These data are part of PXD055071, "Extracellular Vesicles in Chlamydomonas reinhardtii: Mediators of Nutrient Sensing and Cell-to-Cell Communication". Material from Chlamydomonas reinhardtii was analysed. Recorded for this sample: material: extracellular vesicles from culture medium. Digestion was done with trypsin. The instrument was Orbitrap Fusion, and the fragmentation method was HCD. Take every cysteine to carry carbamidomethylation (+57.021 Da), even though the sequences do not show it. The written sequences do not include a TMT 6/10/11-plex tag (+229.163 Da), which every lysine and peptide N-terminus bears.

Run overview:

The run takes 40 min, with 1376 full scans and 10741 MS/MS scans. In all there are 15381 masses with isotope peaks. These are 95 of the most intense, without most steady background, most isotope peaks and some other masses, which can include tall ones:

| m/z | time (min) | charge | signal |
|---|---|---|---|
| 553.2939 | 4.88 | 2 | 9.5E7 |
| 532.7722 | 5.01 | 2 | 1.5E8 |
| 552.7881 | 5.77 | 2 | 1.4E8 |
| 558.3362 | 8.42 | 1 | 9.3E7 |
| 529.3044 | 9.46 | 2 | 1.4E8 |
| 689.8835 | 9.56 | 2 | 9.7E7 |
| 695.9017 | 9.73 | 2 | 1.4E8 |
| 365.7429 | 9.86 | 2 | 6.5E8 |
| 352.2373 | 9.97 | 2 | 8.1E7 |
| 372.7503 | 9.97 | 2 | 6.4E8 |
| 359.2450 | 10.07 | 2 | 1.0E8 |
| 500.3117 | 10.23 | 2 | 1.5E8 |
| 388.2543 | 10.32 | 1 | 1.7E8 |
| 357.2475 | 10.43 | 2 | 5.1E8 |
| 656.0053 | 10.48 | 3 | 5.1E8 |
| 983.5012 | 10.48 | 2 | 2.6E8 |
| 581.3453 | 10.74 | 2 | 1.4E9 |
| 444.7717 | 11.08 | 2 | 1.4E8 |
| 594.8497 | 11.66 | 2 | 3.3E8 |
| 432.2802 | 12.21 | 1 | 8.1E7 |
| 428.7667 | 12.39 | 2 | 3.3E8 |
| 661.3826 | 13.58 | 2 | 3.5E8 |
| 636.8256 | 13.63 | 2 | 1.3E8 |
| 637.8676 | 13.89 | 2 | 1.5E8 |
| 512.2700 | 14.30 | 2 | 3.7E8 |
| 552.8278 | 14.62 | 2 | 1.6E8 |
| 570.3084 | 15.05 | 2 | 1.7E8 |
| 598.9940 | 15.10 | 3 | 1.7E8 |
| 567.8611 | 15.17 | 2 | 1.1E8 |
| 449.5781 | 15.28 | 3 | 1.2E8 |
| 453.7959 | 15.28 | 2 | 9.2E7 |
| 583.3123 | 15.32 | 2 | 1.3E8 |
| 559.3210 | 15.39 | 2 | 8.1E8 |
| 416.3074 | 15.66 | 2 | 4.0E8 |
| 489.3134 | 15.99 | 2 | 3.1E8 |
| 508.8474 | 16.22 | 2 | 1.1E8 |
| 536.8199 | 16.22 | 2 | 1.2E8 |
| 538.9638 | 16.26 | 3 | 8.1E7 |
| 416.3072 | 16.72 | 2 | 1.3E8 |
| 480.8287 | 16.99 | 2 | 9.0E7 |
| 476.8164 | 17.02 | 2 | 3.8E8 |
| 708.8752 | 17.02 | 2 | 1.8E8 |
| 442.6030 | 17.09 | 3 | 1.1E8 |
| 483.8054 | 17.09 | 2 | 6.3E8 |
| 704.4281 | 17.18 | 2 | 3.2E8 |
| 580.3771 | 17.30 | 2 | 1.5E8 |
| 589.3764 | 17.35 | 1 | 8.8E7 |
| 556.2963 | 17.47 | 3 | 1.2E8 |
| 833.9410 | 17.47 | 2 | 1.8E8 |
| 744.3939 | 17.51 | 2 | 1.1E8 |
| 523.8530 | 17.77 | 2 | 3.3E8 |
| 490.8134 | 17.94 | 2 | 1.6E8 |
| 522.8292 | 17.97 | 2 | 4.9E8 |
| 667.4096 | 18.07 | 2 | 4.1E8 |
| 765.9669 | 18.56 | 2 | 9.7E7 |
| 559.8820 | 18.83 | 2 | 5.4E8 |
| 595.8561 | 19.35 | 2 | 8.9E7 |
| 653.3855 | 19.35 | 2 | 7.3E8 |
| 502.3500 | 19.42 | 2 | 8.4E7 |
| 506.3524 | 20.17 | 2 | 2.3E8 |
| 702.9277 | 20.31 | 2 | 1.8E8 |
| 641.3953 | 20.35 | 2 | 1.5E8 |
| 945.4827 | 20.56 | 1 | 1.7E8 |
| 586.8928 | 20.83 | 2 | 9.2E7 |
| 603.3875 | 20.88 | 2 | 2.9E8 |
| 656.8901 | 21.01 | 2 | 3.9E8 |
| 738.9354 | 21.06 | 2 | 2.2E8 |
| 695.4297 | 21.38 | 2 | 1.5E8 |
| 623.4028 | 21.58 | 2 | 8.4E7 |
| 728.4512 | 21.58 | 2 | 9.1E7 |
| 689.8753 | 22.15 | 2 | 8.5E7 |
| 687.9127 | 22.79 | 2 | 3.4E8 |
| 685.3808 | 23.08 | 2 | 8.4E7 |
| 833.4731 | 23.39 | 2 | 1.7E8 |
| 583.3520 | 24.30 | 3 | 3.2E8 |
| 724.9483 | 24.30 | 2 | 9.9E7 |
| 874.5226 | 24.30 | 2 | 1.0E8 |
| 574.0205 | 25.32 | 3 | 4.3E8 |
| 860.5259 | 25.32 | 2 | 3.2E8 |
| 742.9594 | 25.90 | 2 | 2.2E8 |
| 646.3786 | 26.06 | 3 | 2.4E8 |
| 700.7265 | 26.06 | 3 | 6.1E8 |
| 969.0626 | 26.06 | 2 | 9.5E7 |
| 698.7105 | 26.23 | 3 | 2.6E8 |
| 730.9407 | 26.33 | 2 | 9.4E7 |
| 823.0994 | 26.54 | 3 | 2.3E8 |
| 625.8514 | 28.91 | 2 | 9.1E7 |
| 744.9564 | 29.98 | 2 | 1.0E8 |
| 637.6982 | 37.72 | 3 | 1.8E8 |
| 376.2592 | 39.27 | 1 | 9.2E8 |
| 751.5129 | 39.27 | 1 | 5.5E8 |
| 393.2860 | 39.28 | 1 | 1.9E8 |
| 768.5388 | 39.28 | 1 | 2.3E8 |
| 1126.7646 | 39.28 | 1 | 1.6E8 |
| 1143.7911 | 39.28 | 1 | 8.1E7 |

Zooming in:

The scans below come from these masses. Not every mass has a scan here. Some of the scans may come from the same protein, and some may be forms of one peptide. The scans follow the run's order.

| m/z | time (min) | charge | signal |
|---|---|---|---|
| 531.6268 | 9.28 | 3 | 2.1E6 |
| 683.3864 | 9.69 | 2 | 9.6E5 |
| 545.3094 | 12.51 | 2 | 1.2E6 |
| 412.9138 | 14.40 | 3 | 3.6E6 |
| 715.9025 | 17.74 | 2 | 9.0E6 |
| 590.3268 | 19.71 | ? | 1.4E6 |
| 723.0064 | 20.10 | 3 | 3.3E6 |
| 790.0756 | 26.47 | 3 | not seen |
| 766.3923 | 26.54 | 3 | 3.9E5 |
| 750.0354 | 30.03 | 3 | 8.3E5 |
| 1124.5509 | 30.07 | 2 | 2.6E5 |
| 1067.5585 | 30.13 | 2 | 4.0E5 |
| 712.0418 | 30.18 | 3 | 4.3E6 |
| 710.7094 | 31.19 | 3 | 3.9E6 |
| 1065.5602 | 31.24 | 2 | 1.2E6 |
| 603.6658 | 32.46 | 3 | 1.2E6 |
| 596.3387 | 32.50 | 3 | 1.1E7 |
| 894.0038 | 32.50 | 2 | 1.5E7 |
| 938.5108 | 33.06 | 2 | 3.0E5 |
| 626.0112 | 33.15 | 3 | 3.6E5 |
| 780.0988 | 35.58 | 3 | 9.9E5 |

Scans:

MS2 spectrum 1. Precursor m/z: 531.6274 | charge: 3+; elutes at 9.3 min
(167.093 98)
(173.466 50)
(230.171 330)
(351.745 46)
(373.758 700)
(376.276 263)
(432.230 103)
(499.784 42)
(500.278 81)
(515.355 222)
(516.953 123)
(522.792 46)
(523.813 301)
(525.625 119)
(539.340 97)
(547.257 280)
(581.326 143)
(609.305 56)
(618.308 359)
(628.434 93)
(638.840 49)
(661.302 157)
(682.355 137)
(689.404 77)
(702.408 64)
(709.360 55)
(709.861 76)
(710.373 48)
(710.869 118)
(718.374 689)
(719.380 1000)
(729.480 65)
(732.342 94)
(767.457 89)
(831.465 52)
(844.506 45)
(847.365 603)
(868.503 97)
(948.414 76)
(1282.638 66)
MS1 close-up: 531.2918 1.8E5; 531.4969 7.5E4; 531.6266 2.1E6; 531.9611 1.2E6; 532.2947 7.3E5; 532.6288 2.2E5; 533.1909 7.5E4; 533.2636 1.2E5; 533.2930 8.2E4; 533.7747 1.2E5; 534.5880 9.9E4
Assigned peaks: y1 = 376.28, y4++ = 373.76, y7++ = 523.81, y8++ = 581.33, y9++ = 638.84, b2 = 432.23, b3 = 547.26, b4 = 661.30, b5 = 732.34, b6 = 847.37, b7 = 948.41, b9++ = 609.31, y2-NH3 = 515.36, y3-NH3 = 628.43, y4-NH3 = 729.48, y5-NH3 = 844.51, parent-H2O+++ = 525.63, intact tag = 230.17
Top hit: SDDNADTIRK [99%]

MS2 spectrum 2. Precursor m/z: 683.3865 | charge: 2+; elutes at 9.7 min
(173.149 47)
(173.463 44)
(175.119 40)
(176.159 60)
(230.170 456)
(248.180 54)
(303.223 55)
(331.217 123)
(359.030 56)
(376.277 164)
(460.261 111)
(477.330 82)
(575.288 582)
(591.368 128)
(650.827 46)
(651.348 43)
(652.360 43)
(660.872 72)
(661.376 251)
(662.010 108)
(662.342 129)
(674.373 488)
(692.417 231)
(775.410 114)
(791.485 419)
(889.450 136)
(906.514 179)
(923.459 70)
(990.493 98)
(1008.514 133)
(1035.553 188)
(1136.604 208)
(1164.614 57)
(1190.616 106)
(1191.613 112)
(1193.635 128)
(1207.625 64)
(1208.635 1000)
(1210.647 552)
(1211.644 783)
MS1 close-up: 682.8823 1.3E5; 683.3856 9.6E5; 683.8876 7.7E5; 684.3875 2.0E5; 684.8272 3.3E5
Assigned peaks: y1 = 376.28, y2 = 477.33, y3 = 591.37, y4 = 692.42, y5 = 791.49, y6 = 906.51, y7 = 1035.55, b1 = 331.22, b2 = 460.26, b3 = 575.29, b5 = 775.41, b6 = 889.45, b7 = 990.49, a1 = 303.22, intact tag = 230.17
Top hit: TEDVTNTK [99%]

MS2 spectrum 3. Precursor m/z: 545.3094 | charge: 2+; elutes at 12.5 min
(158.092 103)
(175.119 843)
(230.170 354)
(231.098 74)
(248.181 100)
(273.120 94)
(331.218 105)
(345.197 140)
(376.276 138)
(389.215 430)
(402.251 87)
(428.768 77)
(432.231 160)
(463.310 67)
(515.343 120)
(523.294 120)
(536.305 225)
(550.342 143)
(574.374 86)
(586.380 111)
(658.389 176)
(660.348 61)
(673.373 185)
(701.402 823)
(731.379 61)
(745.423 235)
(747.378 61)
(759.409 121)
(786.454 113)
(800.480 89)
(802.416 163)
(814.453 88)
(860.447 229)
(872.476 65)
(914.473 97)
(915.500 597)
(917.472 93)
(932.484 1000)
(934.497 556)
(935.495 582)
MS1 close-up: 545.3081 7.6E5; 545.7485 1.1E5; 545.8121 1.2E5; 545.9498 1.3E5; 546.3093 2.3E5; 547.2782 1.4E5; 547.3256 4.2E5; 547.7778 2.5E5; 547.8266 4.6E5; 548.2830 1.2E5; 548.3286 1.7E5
Assigned peaks: y1 = 175.12, y3 = 389.22, y7 = 759.41, b1 = 331.22, b2 = 402.25, b3 = 515.34, b4 = 586.38, b5 = 701.40, b6 = 800.48, b7 = 915.50, y1-NH3 = 158.09, y2-NH3 = 273.12, parent-H2O++ = 536.31, intact tag = 230.17
Top hit: TALADVDR [99%]

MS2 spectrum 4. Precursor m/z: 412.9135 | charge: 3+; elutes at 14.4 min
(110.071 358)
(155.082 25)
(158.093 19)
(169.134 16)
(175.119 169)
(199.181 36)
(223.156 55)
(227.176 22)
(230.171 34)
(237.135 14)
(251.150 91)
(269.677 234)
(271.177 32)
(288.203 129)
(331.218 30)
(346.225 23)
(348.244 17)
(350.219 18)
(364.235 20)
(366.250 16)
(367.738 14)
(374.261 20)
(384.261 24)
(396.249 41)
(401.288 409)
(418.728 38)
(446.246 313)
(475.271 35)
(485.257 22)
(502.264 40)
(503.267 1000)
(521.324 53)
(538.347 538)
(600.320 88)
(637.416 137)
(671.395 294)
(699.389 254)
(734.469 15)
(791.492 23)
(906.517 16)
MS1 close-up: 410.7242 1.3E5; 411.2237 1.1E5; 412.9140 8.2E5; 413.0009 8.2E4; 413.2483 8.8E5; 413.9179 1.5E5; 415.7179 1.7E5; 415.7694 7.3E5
Assigned peaks: y1 = 175.12, y2 = 288.20, y3 = 401.29, y4 = 538.35, y4++ = 269.68, y5 = 637.42, y6 = 734.47, y6++ = 367.74, y7 = 791.49, y7++ = 396.25, y8 = 906.52, b1 = 331.22, b2 = 446.25, b3 = 503.27, b4 = 600.32, b5 = 699.39, b6++ = 418.73, b7++ = 475.27, y1-NH3 = 158.09, y2-NH3 = 271.18, y3-NH3 = 384.26, y4-NH3 = 521.32, b3-H2O = 485.26, a5 = 671.40, internal GP = 155.08, internal LI-CO = 199.18, internal HL-CO = 223.16, internal LI = 227.18, internal VH = 237.14, internal HL = 251.15, internal VHL = 350.22, internal HLI = 364.24, imm(H) = 110.07, intact tag = 230.17
Top hit: TDGPVHLIR [99%]

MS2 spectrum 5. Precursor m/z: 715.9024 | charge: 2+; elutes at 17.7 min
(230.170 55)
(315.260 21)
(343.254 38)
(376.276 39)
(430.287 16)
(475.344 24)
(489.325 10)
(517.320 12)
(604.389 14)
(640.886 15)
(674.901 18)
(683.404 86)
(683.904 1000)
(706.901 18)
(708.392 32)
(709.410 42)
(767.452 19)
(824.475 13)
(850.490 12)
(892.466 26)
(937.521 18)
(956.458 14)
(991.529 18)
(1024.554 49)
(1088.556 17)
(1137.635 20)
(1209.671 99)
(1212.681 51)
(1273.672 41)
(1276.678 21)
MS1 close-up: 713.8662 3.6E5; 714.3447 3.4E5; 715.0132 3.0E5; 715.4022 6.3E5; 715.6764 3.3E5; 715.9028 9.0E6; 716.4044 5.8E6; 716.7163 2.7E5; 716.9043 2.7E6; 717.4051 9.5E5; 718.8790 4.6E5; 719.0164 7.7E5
Assigned peaks: y1 = 376.28, y2 = 475.34, y3 = 604.39, y4 = 767.45, y7 = 1088.56, b1 = 343.25, b2 = 430.29, b3 = 517.32, b6 = 956.46, y5-CH4SO = 850.49, y6-CH4SO = 937.52, y7-CH4SO = 1024.55, b6-CH4SO = 892.47, b7-CH4SO = 991.53, a1 = 315.26, a3 = 489.33, parent-CH4SO++ = 683.90, parent-H2O++ = 706.90, intact tag = 230.17
Top hit: LSSM(+15.99)YEVK [90%]

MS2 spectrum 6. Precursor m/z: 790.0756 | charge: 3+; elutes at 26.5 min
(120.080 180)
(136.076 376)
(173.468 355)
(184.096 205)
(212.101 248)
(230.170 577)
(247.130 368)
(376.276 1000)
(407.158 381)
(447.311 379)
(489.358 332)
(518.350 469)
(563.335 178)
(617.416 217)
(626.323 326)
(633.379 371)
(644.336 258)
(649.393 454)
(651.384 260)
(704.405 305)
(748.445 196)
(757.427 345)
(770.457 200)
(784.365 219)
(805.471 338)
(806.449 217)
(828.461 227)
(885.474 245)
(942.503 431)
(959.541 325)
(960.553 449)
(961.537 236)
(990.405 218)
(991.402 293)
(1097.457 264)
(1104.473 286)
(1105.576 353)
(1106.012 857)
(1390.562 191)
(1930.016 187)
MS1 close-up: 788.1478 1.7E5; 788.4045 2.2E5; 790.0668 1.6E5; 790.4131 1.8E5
Assigned peaks: y1 = 376.28, y2 = 447.31, y3 = 518.35, y4 = 633.38, y5 = 704.41, y6 = 805.47, b6 = 770.46, b7 = 885.47, b8 = 942.50, b9 = 1105.58, imm(Y) = 136.08, intact tag = 230.17
Top hit: LAGALDN(+0.98)GYNDDLTADAAK as its M+1 isotope [85%]

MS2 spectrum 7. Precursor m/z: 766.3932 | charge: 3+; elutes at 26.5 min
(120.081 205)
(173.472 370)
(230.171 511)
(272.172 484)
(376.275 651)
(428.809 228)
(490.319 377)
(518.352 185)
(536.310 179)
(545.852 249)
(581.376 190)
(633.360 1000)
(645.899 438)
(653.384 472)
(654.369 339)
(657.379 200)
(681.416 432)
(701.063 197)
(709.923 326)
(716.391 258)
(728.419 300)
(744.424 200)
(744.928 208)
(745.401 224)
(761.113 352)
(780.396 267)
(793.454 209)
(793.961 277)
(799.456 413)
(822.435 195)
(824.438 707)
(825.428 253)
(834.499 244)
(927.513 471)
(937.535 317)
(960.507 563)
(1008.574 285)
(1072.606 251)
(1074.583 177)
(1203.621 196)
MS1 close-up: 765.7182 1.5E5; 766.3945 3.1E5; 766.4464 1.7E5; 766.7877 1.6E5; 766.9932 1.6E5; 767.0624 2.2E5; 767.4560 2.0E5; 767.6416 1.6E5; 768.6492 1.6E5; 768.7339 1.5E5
Assigned peaks: y1 = 376.28, y2 = 536.31, y3 = 633.36, y4 = 780.40, b4 = 657.38, b5 = 728.42, b6 = 799.46, b7 = 927.51, b8 = 1074.58, b9 = 1203.62, imm(F) = 120.08, intact tag = 230.17
Top hit: ALDQAAQFENSIM(+15.99)PCK [99%]

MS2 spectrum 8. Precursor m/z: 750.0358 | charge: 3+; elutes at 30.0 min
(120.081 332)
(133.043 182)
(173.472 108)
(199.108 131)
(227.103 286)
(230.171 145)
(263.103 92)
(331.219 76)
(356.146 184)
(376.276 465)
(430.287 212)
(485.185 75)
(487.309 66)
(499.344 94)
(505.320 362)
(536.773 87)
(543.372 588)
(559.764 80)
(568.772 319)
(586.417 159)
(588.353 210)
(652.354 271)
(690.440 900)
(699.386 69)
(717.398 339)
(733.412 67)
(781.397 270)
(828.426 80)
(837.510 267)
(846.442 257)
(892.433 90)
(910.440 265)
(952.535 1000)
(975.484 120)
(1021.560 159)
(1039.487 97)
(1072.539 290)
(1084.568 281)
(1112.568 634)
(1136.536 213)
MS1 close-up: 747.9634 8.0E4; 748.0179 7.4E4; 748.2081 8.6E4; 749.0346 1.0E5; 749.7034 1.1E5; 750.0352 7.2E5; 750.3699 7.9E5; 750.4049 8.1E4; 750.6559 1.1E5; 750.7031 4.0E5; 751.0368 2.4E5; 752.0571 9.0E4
Assigned peaks: y1 = 376.28, y2 = 505.32, y3 = 652.35, y4 = 781.40, y5 = 910.44, y6 = 1039.49, y7 = 1136.54, y7++ = 568.77, b1 = 331.22, b2 = 430.29, b3 = 543.37, b4 = 690.44, b5 = 837.51, b6 = 952.54, b7 = 1112.57, y2-H2O = 487.31, y3-CH4SO = 588.35, y4-CH4SO = 717.40, y5-CH4SO = 846.44, y5-H2O = 892.43, y6-CH4SO = 975.48, y7-CH4SO = 1072.54, y7-CH4SO++ = 536.77, y7-H2O++ = 559.76, a7 = 1084.57, internal PE-CO = 199.11, internal PE = 227.10, internal FD = 263.10, internal PEE = 356.15, internal PEEE = 485.19, imm(F) = 120.08, imm(C(cam)) = 133.04, intact tag = 230.17
Top hit: TVLFFDCPEEEM(+15.99)EK [99%]

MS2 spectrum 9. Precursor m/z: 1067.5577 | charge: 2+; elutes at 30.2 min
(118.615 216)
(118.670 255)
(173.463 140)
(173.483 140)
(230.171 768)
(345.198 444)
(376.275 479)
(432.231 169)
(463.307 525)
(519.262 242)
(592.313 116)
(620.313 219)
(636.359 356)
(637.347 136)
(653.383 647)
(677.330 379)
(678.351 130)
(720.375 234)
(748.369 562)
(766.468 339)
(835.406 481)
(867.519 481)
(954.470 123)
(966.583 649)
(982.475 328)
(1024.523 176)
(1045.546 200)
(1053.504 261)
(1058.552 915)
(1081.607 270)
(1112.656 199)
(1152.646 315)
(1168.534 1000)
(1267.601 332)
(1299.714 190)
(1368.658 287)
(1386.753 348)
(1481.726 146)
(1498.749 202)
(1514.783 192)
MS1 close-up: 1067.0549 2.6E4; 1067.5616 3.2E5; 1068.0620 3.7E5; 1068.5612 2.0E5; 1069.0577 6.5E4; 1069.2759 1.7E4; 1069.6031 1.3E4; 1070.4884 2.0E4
Assigned peaks: y1 = 376.28, y2 = 463.31, y3 = 653.38, y4 = 766.47, y5 = 867.52, y6 = 966.58, y7 = 1081.61, y8 = 1152.65, y9 = 1299.71, y10 = 1386.75, y12 = 1514.78, b1 = 345.20, b2 = 432.23, b3 = 519.26, b4 = 620.31, b5 = 677.33, b6 = 748.37, b7 = 835.41, b8 = 982.48, b9 = 1053.50, b10 = 1168.53, b11 = 1267.60, b12 = 1368.66, b13 = 1481.73, y3-NH3 = 636.36, a4 = 592.31, a6 = 720.38, a8 = 954.47, parent-H2O++ = 1058.55, intact tag = 230.17
Top hit: DSSTGASFADVTLW(+3.99)SK [90%]

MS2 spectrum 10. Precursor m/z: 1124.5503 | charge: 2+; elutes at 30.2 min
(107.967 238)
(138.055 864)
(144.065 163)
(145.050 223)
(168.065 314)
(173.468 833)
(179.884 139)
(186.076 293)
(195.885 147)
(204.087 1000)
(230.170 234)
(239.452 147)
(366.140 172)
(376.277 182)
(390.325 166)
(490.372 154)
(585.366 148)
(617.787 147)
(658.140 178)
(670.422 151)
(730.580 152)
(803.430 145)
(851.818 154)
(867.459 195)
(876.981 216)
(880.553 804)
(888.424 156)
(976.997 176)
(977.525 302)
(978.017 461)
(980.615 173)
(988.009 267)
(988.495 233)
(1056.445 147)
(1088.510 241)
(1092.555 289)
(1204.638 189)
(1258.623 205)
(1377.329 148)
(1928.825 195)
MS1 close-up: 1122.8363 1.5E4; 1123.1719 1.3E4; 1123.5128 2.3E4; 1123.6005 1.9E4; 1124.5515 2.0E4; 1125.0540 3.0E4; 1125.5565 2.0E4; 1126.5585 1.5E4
Assigned peaks: none
Top hit: no reliable match

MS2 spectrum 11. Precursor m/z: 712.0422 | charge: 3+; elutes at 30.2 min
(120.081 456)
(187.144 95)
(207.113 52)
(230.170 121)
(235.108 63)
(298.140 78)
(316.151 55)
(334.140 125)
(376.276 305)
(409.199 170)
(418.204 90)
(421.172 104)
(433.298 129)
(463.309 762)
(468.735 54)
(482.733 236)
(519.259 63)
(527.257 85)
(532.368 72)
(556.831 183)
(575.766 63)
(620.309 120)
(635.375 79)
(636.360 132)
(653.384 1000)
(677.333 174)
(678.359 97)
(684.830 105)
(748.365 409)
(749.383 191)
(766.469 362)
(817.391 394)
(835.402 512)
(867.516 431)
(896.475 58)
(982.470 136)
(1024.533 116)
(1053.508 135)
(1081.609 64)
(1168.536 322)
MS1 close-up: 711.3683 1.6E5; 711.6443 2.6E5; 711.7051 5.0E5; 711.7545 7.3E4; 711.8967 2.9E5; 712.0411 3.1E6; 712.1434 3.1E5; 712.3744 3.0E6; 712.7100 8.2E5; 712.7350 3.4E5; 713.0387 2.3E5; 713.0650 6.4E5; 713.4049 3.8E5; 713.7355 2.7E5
The same neutral mass as scan 9, at another charge and at about the same time. The peaks in common include scan 9's b9, b10, y1, y2, y3, y4, y5 and y7.
Assigned peaks: y1 = 376.28, y2 = 463.31, y3 = 653.38, y4 = 766.47, y5 = 867.52, y7 = 1081.61, b3 = 519.26, b4 = 620.31, b5 = 677.33, b6 = 748.37, b7 = 835.40, b8 = 982.47, b9 = 1053.51, b10 = 1168.54, y3-H2O = 635.38, y3-NH3 = 636.36, b7-H2O = 817.39, internal SF-CO = 207.11, internal SF = 235.11, internal DVT-H2O = 298.14, internal DVT = 316.15, internal FAD = 334.14, internal SFAD = 421.17, imm(F) = 120.08, intact tag = 230.17
Top hit: DSSTGASFADVTLW(+3.99)SK [90%]

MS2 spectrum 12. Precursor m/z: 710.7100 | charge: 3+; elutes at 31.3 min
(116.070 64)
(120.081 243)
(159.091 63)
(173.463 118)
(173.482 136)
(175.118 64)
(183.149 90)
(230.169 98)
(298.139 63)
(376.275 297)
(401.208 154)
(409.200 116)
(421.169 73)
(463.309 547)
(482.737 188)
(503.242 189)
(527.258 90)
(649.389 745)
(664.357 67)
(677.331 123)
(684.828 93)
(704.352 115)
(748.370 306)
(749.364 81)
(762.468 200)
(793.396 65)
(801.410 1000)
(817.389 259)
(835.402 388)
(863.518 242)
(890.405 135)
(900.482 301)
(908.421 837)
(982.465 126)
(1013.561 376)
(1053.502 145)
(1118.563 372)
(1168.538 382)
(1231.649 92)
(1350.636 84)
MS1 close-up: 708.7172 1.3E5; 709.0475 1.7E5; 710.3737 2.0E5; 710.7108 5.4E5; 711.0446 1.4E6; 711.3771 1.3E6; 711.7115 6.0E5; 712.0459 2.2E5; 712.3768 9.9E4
Against scan 9, this peptide measures about 3.99 Da lighter. The peaks in common include scan 9's b5, b6, b7, b8, b9, b10, y1 and y2. Shifted by that mass: scan 9's y3 to 649.39, y4 to 762.47, y5 to 863.52.
Assigned peaks: y1 = 376.28, y2 = 463.31, y3 = 649.39, y4 = 762.47, y5 = 863.52, b5 = 677.33, b6 = 748.37, b7 = 835.40, b8 = 982.47, b9 = 1053.50, b10 = 1168.54, b7-H2O = 817.39, b12-H2O = 1350.64, internal SFAD = 421.17, imm(F) = 120.08, imm(W) = 159.09, intact tag = 230.17
Top hit: DSSTGASFADVTLWSK [99%]

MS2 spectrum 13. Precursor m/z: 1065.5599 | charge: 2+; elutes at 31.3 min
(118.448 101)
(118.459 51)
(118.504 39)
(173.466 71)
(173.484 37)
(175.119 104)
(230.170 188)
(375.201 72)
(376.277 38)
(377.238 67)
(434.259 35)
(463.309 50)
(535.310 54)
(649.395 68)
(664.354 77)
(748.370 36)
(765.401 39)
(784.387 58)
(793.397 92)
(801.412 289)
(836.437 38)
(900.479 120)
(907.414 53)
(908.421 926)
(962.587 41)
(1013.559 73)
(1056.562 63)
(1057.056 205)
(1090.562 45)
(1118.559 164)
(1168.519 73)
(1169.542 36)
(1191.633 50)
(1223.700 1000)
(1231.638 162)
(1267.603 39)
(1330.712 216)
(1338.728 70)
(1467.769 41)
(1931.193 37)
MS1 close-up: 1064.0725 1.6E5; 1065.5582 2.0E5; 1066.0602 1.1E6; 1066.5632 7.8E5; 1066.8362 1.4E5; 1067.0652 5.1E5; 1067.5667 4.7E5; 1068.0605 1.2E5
The same neutral mass as scan 12, at another charge and at about the same time. Recurring here: that scan's b6, y1, y2 and y3.
Assigned peaks: y1 = 376.28, y2 = 463.31, y3 = 649.40, y6 = 962.59, b6 = 748.37, b11 = 1267.60, parent-H2O++ = 1056.56, parent-NH3++ = 1057.06, intact tag = 230.17
Top hit: DSSTGASFADVTLWSK [90%]

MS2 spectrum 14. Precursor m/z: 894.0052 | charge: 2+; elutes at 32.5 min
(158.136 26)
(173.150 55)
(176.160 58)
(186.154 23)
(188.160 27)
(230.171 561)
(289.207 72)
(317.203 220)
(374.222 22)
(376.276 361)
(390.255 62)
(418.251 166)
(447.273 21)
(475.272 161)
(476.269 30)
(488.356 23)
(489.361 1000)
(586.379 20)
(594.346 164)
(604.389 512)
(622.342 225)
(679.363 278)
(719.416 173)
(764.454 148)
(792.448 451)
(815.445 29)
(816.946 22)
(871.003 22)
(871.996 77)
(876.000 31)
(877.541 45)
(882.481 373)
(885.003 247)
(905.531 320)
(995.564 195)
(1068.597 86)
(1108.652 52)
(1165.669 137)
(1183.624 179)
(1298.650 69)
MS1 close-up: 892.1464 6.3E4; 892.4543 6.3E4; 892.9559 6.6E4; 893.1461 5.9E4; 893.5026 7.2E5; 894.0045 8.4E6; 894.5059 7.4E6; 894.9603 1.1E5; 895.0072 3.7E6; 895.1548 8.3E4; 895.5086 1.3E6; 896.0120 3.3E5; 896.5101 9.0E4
Assigned peaks: y1 = 376.28, y2 = 489.36, y3 = 604.39, y4 = 719.42, y5 = 882.48, y6 = 995.56, y7 = 1108.65, y8 = 1165.67, b1 = 317.20, b2 = 418.25, b3 = 475.27, b4 = 622.34, b5 = 679.36, b6 = 792.45, b7 = 905.53, b8 = 1068.60, b9 = 1183.62, b10 = 1298.65, y3-H2O = 586.38, a1 = 289.21, a2 = 390.26, a3 = 447.27, a4 = 594.35, a6 = 764.45, a7 = 877.54, parent-H2O++ = 885.00, intact tag = 230.17
Top hit: STGFGLIYDDLK [99%]

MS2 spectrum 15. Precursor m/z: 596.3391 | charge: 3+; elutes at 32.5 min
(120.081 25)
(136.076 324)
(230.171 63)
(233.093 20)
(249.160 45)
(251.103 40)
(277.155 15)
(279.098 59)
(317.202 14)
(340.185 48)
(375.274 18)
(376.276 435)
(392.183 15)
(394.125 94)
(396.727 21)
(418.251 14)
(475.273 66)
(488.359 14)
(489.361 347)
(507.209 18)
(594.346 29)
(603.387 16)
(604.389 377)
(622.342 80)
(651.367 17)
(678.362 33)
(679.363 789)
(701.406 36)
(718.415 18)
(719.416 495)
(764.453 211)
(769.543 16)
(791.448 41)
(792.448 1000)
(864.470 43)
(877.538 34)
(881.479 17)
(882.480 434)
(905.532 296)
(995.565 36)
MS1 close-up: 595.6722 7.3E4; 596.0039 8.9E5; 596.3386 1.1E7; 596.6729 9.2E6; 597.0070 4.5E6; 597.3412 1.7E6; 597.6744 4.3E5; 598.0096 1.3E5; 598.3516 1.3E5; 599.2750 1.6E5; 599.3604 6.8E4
Same neutral mass as scan 14, at another charge and at about the same time. Shared peaks include that scan's b6, b7, y1, y2, y3, y4, y5 and y6.
Assigned peaks: y1 = 376.28, y2 = 489.36, y3 = 604.39, y4 = 719.42, y5 = 882.48, y6 = 995.57, b1 = 317.20, b2 = 418.25, b3 = 475.27, b4 = 622.34, b5 = 679.36, b6 = 792.45, b7 = 905.53, y4-H2O = 701.41, y5-H2O = 864.47, a4 = 594.35, a5 = 651.37, a6 = 764.45, a7 = 877.54, internal IY-CO = 249.16, internal YD-CO = 251.10, internal IY = 277.16, internal YD = 279.10, internal IYD = 392.18, internal YDD = 394.13, internal IYDD = 507.21, imm(F) = 120.08, imm(Y) = 136.08, intact tag = 230.17
Top hit: STGFGLIYDDLK [99%]

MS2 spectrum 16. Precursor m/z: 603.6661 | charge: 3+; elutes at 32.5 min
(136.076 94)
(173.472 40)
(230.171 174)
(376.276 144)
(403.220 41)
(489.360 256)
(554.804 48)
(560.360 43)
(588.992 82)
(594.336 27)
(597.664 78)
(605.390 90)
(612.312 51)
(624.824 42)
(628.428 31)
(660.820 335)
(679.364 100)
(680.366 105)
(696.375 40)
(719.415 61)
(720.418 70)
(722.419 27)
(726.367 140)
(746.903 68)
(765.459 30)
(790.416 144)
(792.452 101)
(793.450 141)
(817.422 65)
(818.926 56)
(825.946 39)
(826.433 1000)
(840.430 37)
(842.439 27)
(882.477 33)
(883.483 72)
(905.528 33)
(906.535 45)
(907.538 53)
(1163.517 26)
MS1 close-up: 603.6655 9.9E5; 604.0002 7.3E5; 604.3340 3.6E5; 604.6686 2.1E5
Compared with scan 14, the neutral mass is about 21.98 Da heavier. Shared peaks include that scan's b5, b6, b7, y1 and y2.
Assigned peaks: y1 = 376.28, y2 = 489.36, y8++ = 594.34, y10++ = 696.38, y11++ = 746.90, b5 = 679.36, b6 = 792.45, b7 = 905.53, parent-H2O+++ = 597.66, imm(Y) = 136.08, intact tag = 230.17
Top hit: STGFGLIYDDLK, carrying a sodium ion in place of a proton (+21.982 Da) at an undetermined site [90%]

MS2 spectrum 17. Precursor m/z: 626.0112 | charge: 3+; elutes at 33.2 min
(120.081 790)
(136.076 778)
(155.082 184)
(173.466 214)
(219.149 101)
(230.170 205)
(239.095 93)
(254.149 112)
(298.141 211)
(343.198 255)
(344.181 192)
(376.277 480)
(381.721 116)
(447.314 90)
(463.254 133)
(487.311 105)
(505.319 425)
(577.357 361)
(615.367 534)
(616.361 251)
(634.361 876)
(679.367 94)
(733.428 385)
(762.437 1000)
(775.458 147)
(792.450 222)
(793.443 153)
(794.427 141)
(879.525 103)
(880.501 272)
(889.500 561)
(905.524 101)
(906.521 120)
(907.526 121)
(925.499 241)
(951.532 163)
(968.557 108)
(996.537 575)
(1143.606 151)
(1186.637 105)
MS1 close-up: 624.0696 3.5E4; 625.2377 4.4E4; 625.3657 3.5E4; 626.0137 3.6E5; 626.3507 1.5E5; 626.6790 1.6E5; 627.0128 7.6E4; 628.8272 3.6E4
Assigned peaks: y1 = 376.28, y2 = 505.32, y3 = 634.36, y4 = 733.43, y5 = 880.50, y6 = 951.53, b3 = 487.31, b4 = 615.37, b5 = 762.44, b6 = 925.50, b7 = 996.54, b8 = 1143.61, imm(F) = 120.08, imm(Y) = 136.08, intact tag = 230.17
Top hit: GVTQFYAFVEEK [99%]

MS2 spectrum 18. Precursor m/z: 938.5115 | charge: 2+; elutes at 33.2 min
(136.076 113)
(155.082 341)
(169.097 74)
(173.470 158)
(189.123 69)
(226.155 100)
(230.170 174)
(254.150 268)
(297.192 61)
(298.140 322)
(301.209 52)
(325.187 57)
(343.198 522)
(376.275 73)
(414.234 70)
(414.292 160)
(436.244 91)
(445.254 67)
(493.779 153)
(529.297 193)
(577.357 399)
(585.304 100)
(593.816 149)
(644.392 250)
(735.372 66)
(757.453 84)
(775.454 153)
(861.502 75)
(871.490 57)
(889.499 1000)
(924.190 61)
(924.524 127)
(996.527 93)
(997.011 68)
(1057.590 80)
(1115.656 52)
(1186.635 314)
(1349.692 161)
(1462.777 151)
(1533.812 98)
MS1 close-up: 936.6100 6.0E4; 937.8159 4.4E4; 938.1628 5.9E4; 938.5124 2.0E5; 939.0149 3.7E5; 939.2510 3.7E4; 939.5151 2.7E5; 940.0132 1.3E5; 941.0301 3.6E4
Assigned peaks: y1 = 376.28, b7 = 996.53, imm(Y) = 136.08, intact tag = 230.17
Top hit: GVTQFYAFVEEK [60%]

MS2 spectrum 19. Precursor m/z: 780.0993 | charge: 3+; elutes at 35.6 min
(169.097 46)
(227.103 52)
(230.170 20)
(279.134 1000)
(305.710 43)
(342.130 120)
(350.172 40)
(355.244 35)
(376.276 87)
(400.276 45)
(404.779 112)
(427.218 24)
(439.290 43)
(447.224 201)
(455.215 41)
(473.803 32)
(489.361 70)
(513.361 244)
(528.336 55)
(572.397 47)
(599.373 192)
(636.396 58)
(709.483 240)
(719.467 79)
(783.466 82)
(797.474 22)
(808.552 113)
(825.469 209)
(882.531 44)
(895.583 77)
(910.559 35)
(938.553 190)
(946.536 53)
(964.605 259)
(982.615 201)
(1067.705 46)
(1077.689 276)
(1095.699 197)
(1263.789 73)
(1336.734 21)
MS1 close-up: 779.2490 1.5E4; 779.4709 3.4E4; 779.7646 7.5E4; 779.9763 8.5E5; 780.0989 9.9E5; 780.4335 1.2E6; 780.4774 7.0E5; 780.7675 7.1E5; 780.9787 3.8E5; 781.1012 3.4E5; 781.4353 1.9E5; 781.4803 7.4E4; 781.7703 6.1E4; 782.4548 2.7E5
Assigned peaks: y1 = 376.28, y2 = 489.36, y3 = 636.40, y4 = 783.47, y5 = 946.54, b4 = 528.34, b5 = 599.37, b7 = 825.47, b8 = 938.55, y3-CH4SO = 572.40, y4-CH4SO = 719.47, y5-CH4SO = 882.53, y9-CH4SO = 1336.73, a7 = 797.47, a8 = 910.56, internal PED = 342.13, internal IPED = 455.22, intact tag = 230.17
Top hit: GAGLAPEIPEDLYFM(+15.99)IK [99%]

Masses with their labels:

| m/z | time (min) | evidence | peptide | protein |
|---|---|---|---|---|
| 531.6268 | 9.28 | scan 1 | SDDNADTIRK | adenylate kinase (A0A2K3E6L7) |
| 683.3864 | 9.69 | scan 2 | TEDVTNTK | RNA helicase (A8IT25) |
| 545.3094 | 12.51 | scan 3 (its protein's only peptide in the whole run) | TALADVDR | RNA helicase (A0A2K3CQR4) (rests on one peptide) |
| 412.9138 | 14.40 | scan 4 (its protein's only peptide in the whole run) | TDGPVHLIR | SRCR domain-containing protein (A0A2K3DQM2) (rests on one peptide) |
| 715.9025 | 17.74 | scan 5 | LSSM(+15.99)YEVK | 40S ribosomal protein S24 (A8I0I1) |
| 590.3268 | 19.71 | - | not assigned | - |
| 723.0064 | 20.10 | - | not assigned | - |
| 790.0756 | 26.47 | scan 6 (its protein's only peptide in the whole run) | LAGALDN(+0.98)GYNDDLTADAAK as its M+1 isotope | Uncharacterized protein (A0A2K3E7K8) (rests on one peptide) |
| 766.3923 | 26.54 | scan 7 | ALDQAAQFENSIM(+15.99)PCK | adenylate kinase (A0A2K3E6L7) |
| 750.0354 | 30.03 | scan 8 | TVLFFDCPEEEM(+15.99)EK | adenylate kinase (A0A2K3E6L7) |
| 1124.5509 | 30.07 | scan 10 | not assigned | - |
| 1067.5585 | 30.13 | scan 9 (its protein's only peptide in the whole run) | DSSTGASFADVTLW(+3.99)SK | Uncharacterized protein (A0A2K3E167) (rests on one peptide) |
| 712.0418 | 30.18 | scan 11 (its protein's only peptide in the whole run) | DSSTGASFADVTLW(+3.99)SK | Uncharacterized protein (A0A2K3E167) (rests on one peptide) |
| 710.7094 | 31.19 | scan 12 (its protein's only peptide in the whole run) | DSSTGASFADVTLWSK | Uncharacterized protein (A0A2K3E167) (rests on one peptide) |
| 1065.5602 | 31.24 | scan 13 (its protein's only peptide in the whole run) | DSSTGASFADVTLWSK | Uncharacterized protein (A0A2K3E167) (rests on one peptide) |
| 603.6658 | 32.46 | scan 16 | STGFGLIYDDLK, carrying a sodium ion in place of a proton (+21.982 Da) at an undetermined site | 40S ribosomal protein S24 (A8I0I1) |
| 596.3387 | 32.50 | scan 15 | STGFGLIYDDLK | 40S ribosomal protein S24 (A8I0I1) |
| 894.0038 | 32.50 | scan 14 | STGFGLIYDDLK | 40S ribosomal protein S24 (A8I0I1) |
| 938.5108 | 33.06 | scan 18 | GVTQFYAFVEEK (uncertain) | RNA helicase (A8IT25), if the peptide is right |
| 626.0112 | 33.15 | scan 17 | GVTQFYAFVEEK | RNA helicase (A8IT25) |
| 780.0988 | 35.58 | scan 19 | GAGLAPEIPEDLYFM(+15.99)IK | Small ribosomal subunit protein uS15 N-terminal domain-containing protein (A8IGY1) |

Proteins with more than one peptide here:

- Scans 1, 7 and 8: 3 peptides of adenylate kinase (CHLRE_01g029750v5, A0A2K3E6L7). These scans cover residues 149-178 and 190-199 of its 1747 residues.
- Scans 2 and 17: 2 peptides of RNA helicase (CHLRE_04g223850v5, A8IT25). These scans cover residues 22-29 and 242-253 of its 405 residues. Scan 18 may belong here too.
- Scans 5, 14, 15 and 16: 2 peptides of 40S ribosomal protein S24 (CHLRE_10g456200v5, A8I0I1). These scans cover residues 45-52 and 71-82 of its 131 residues.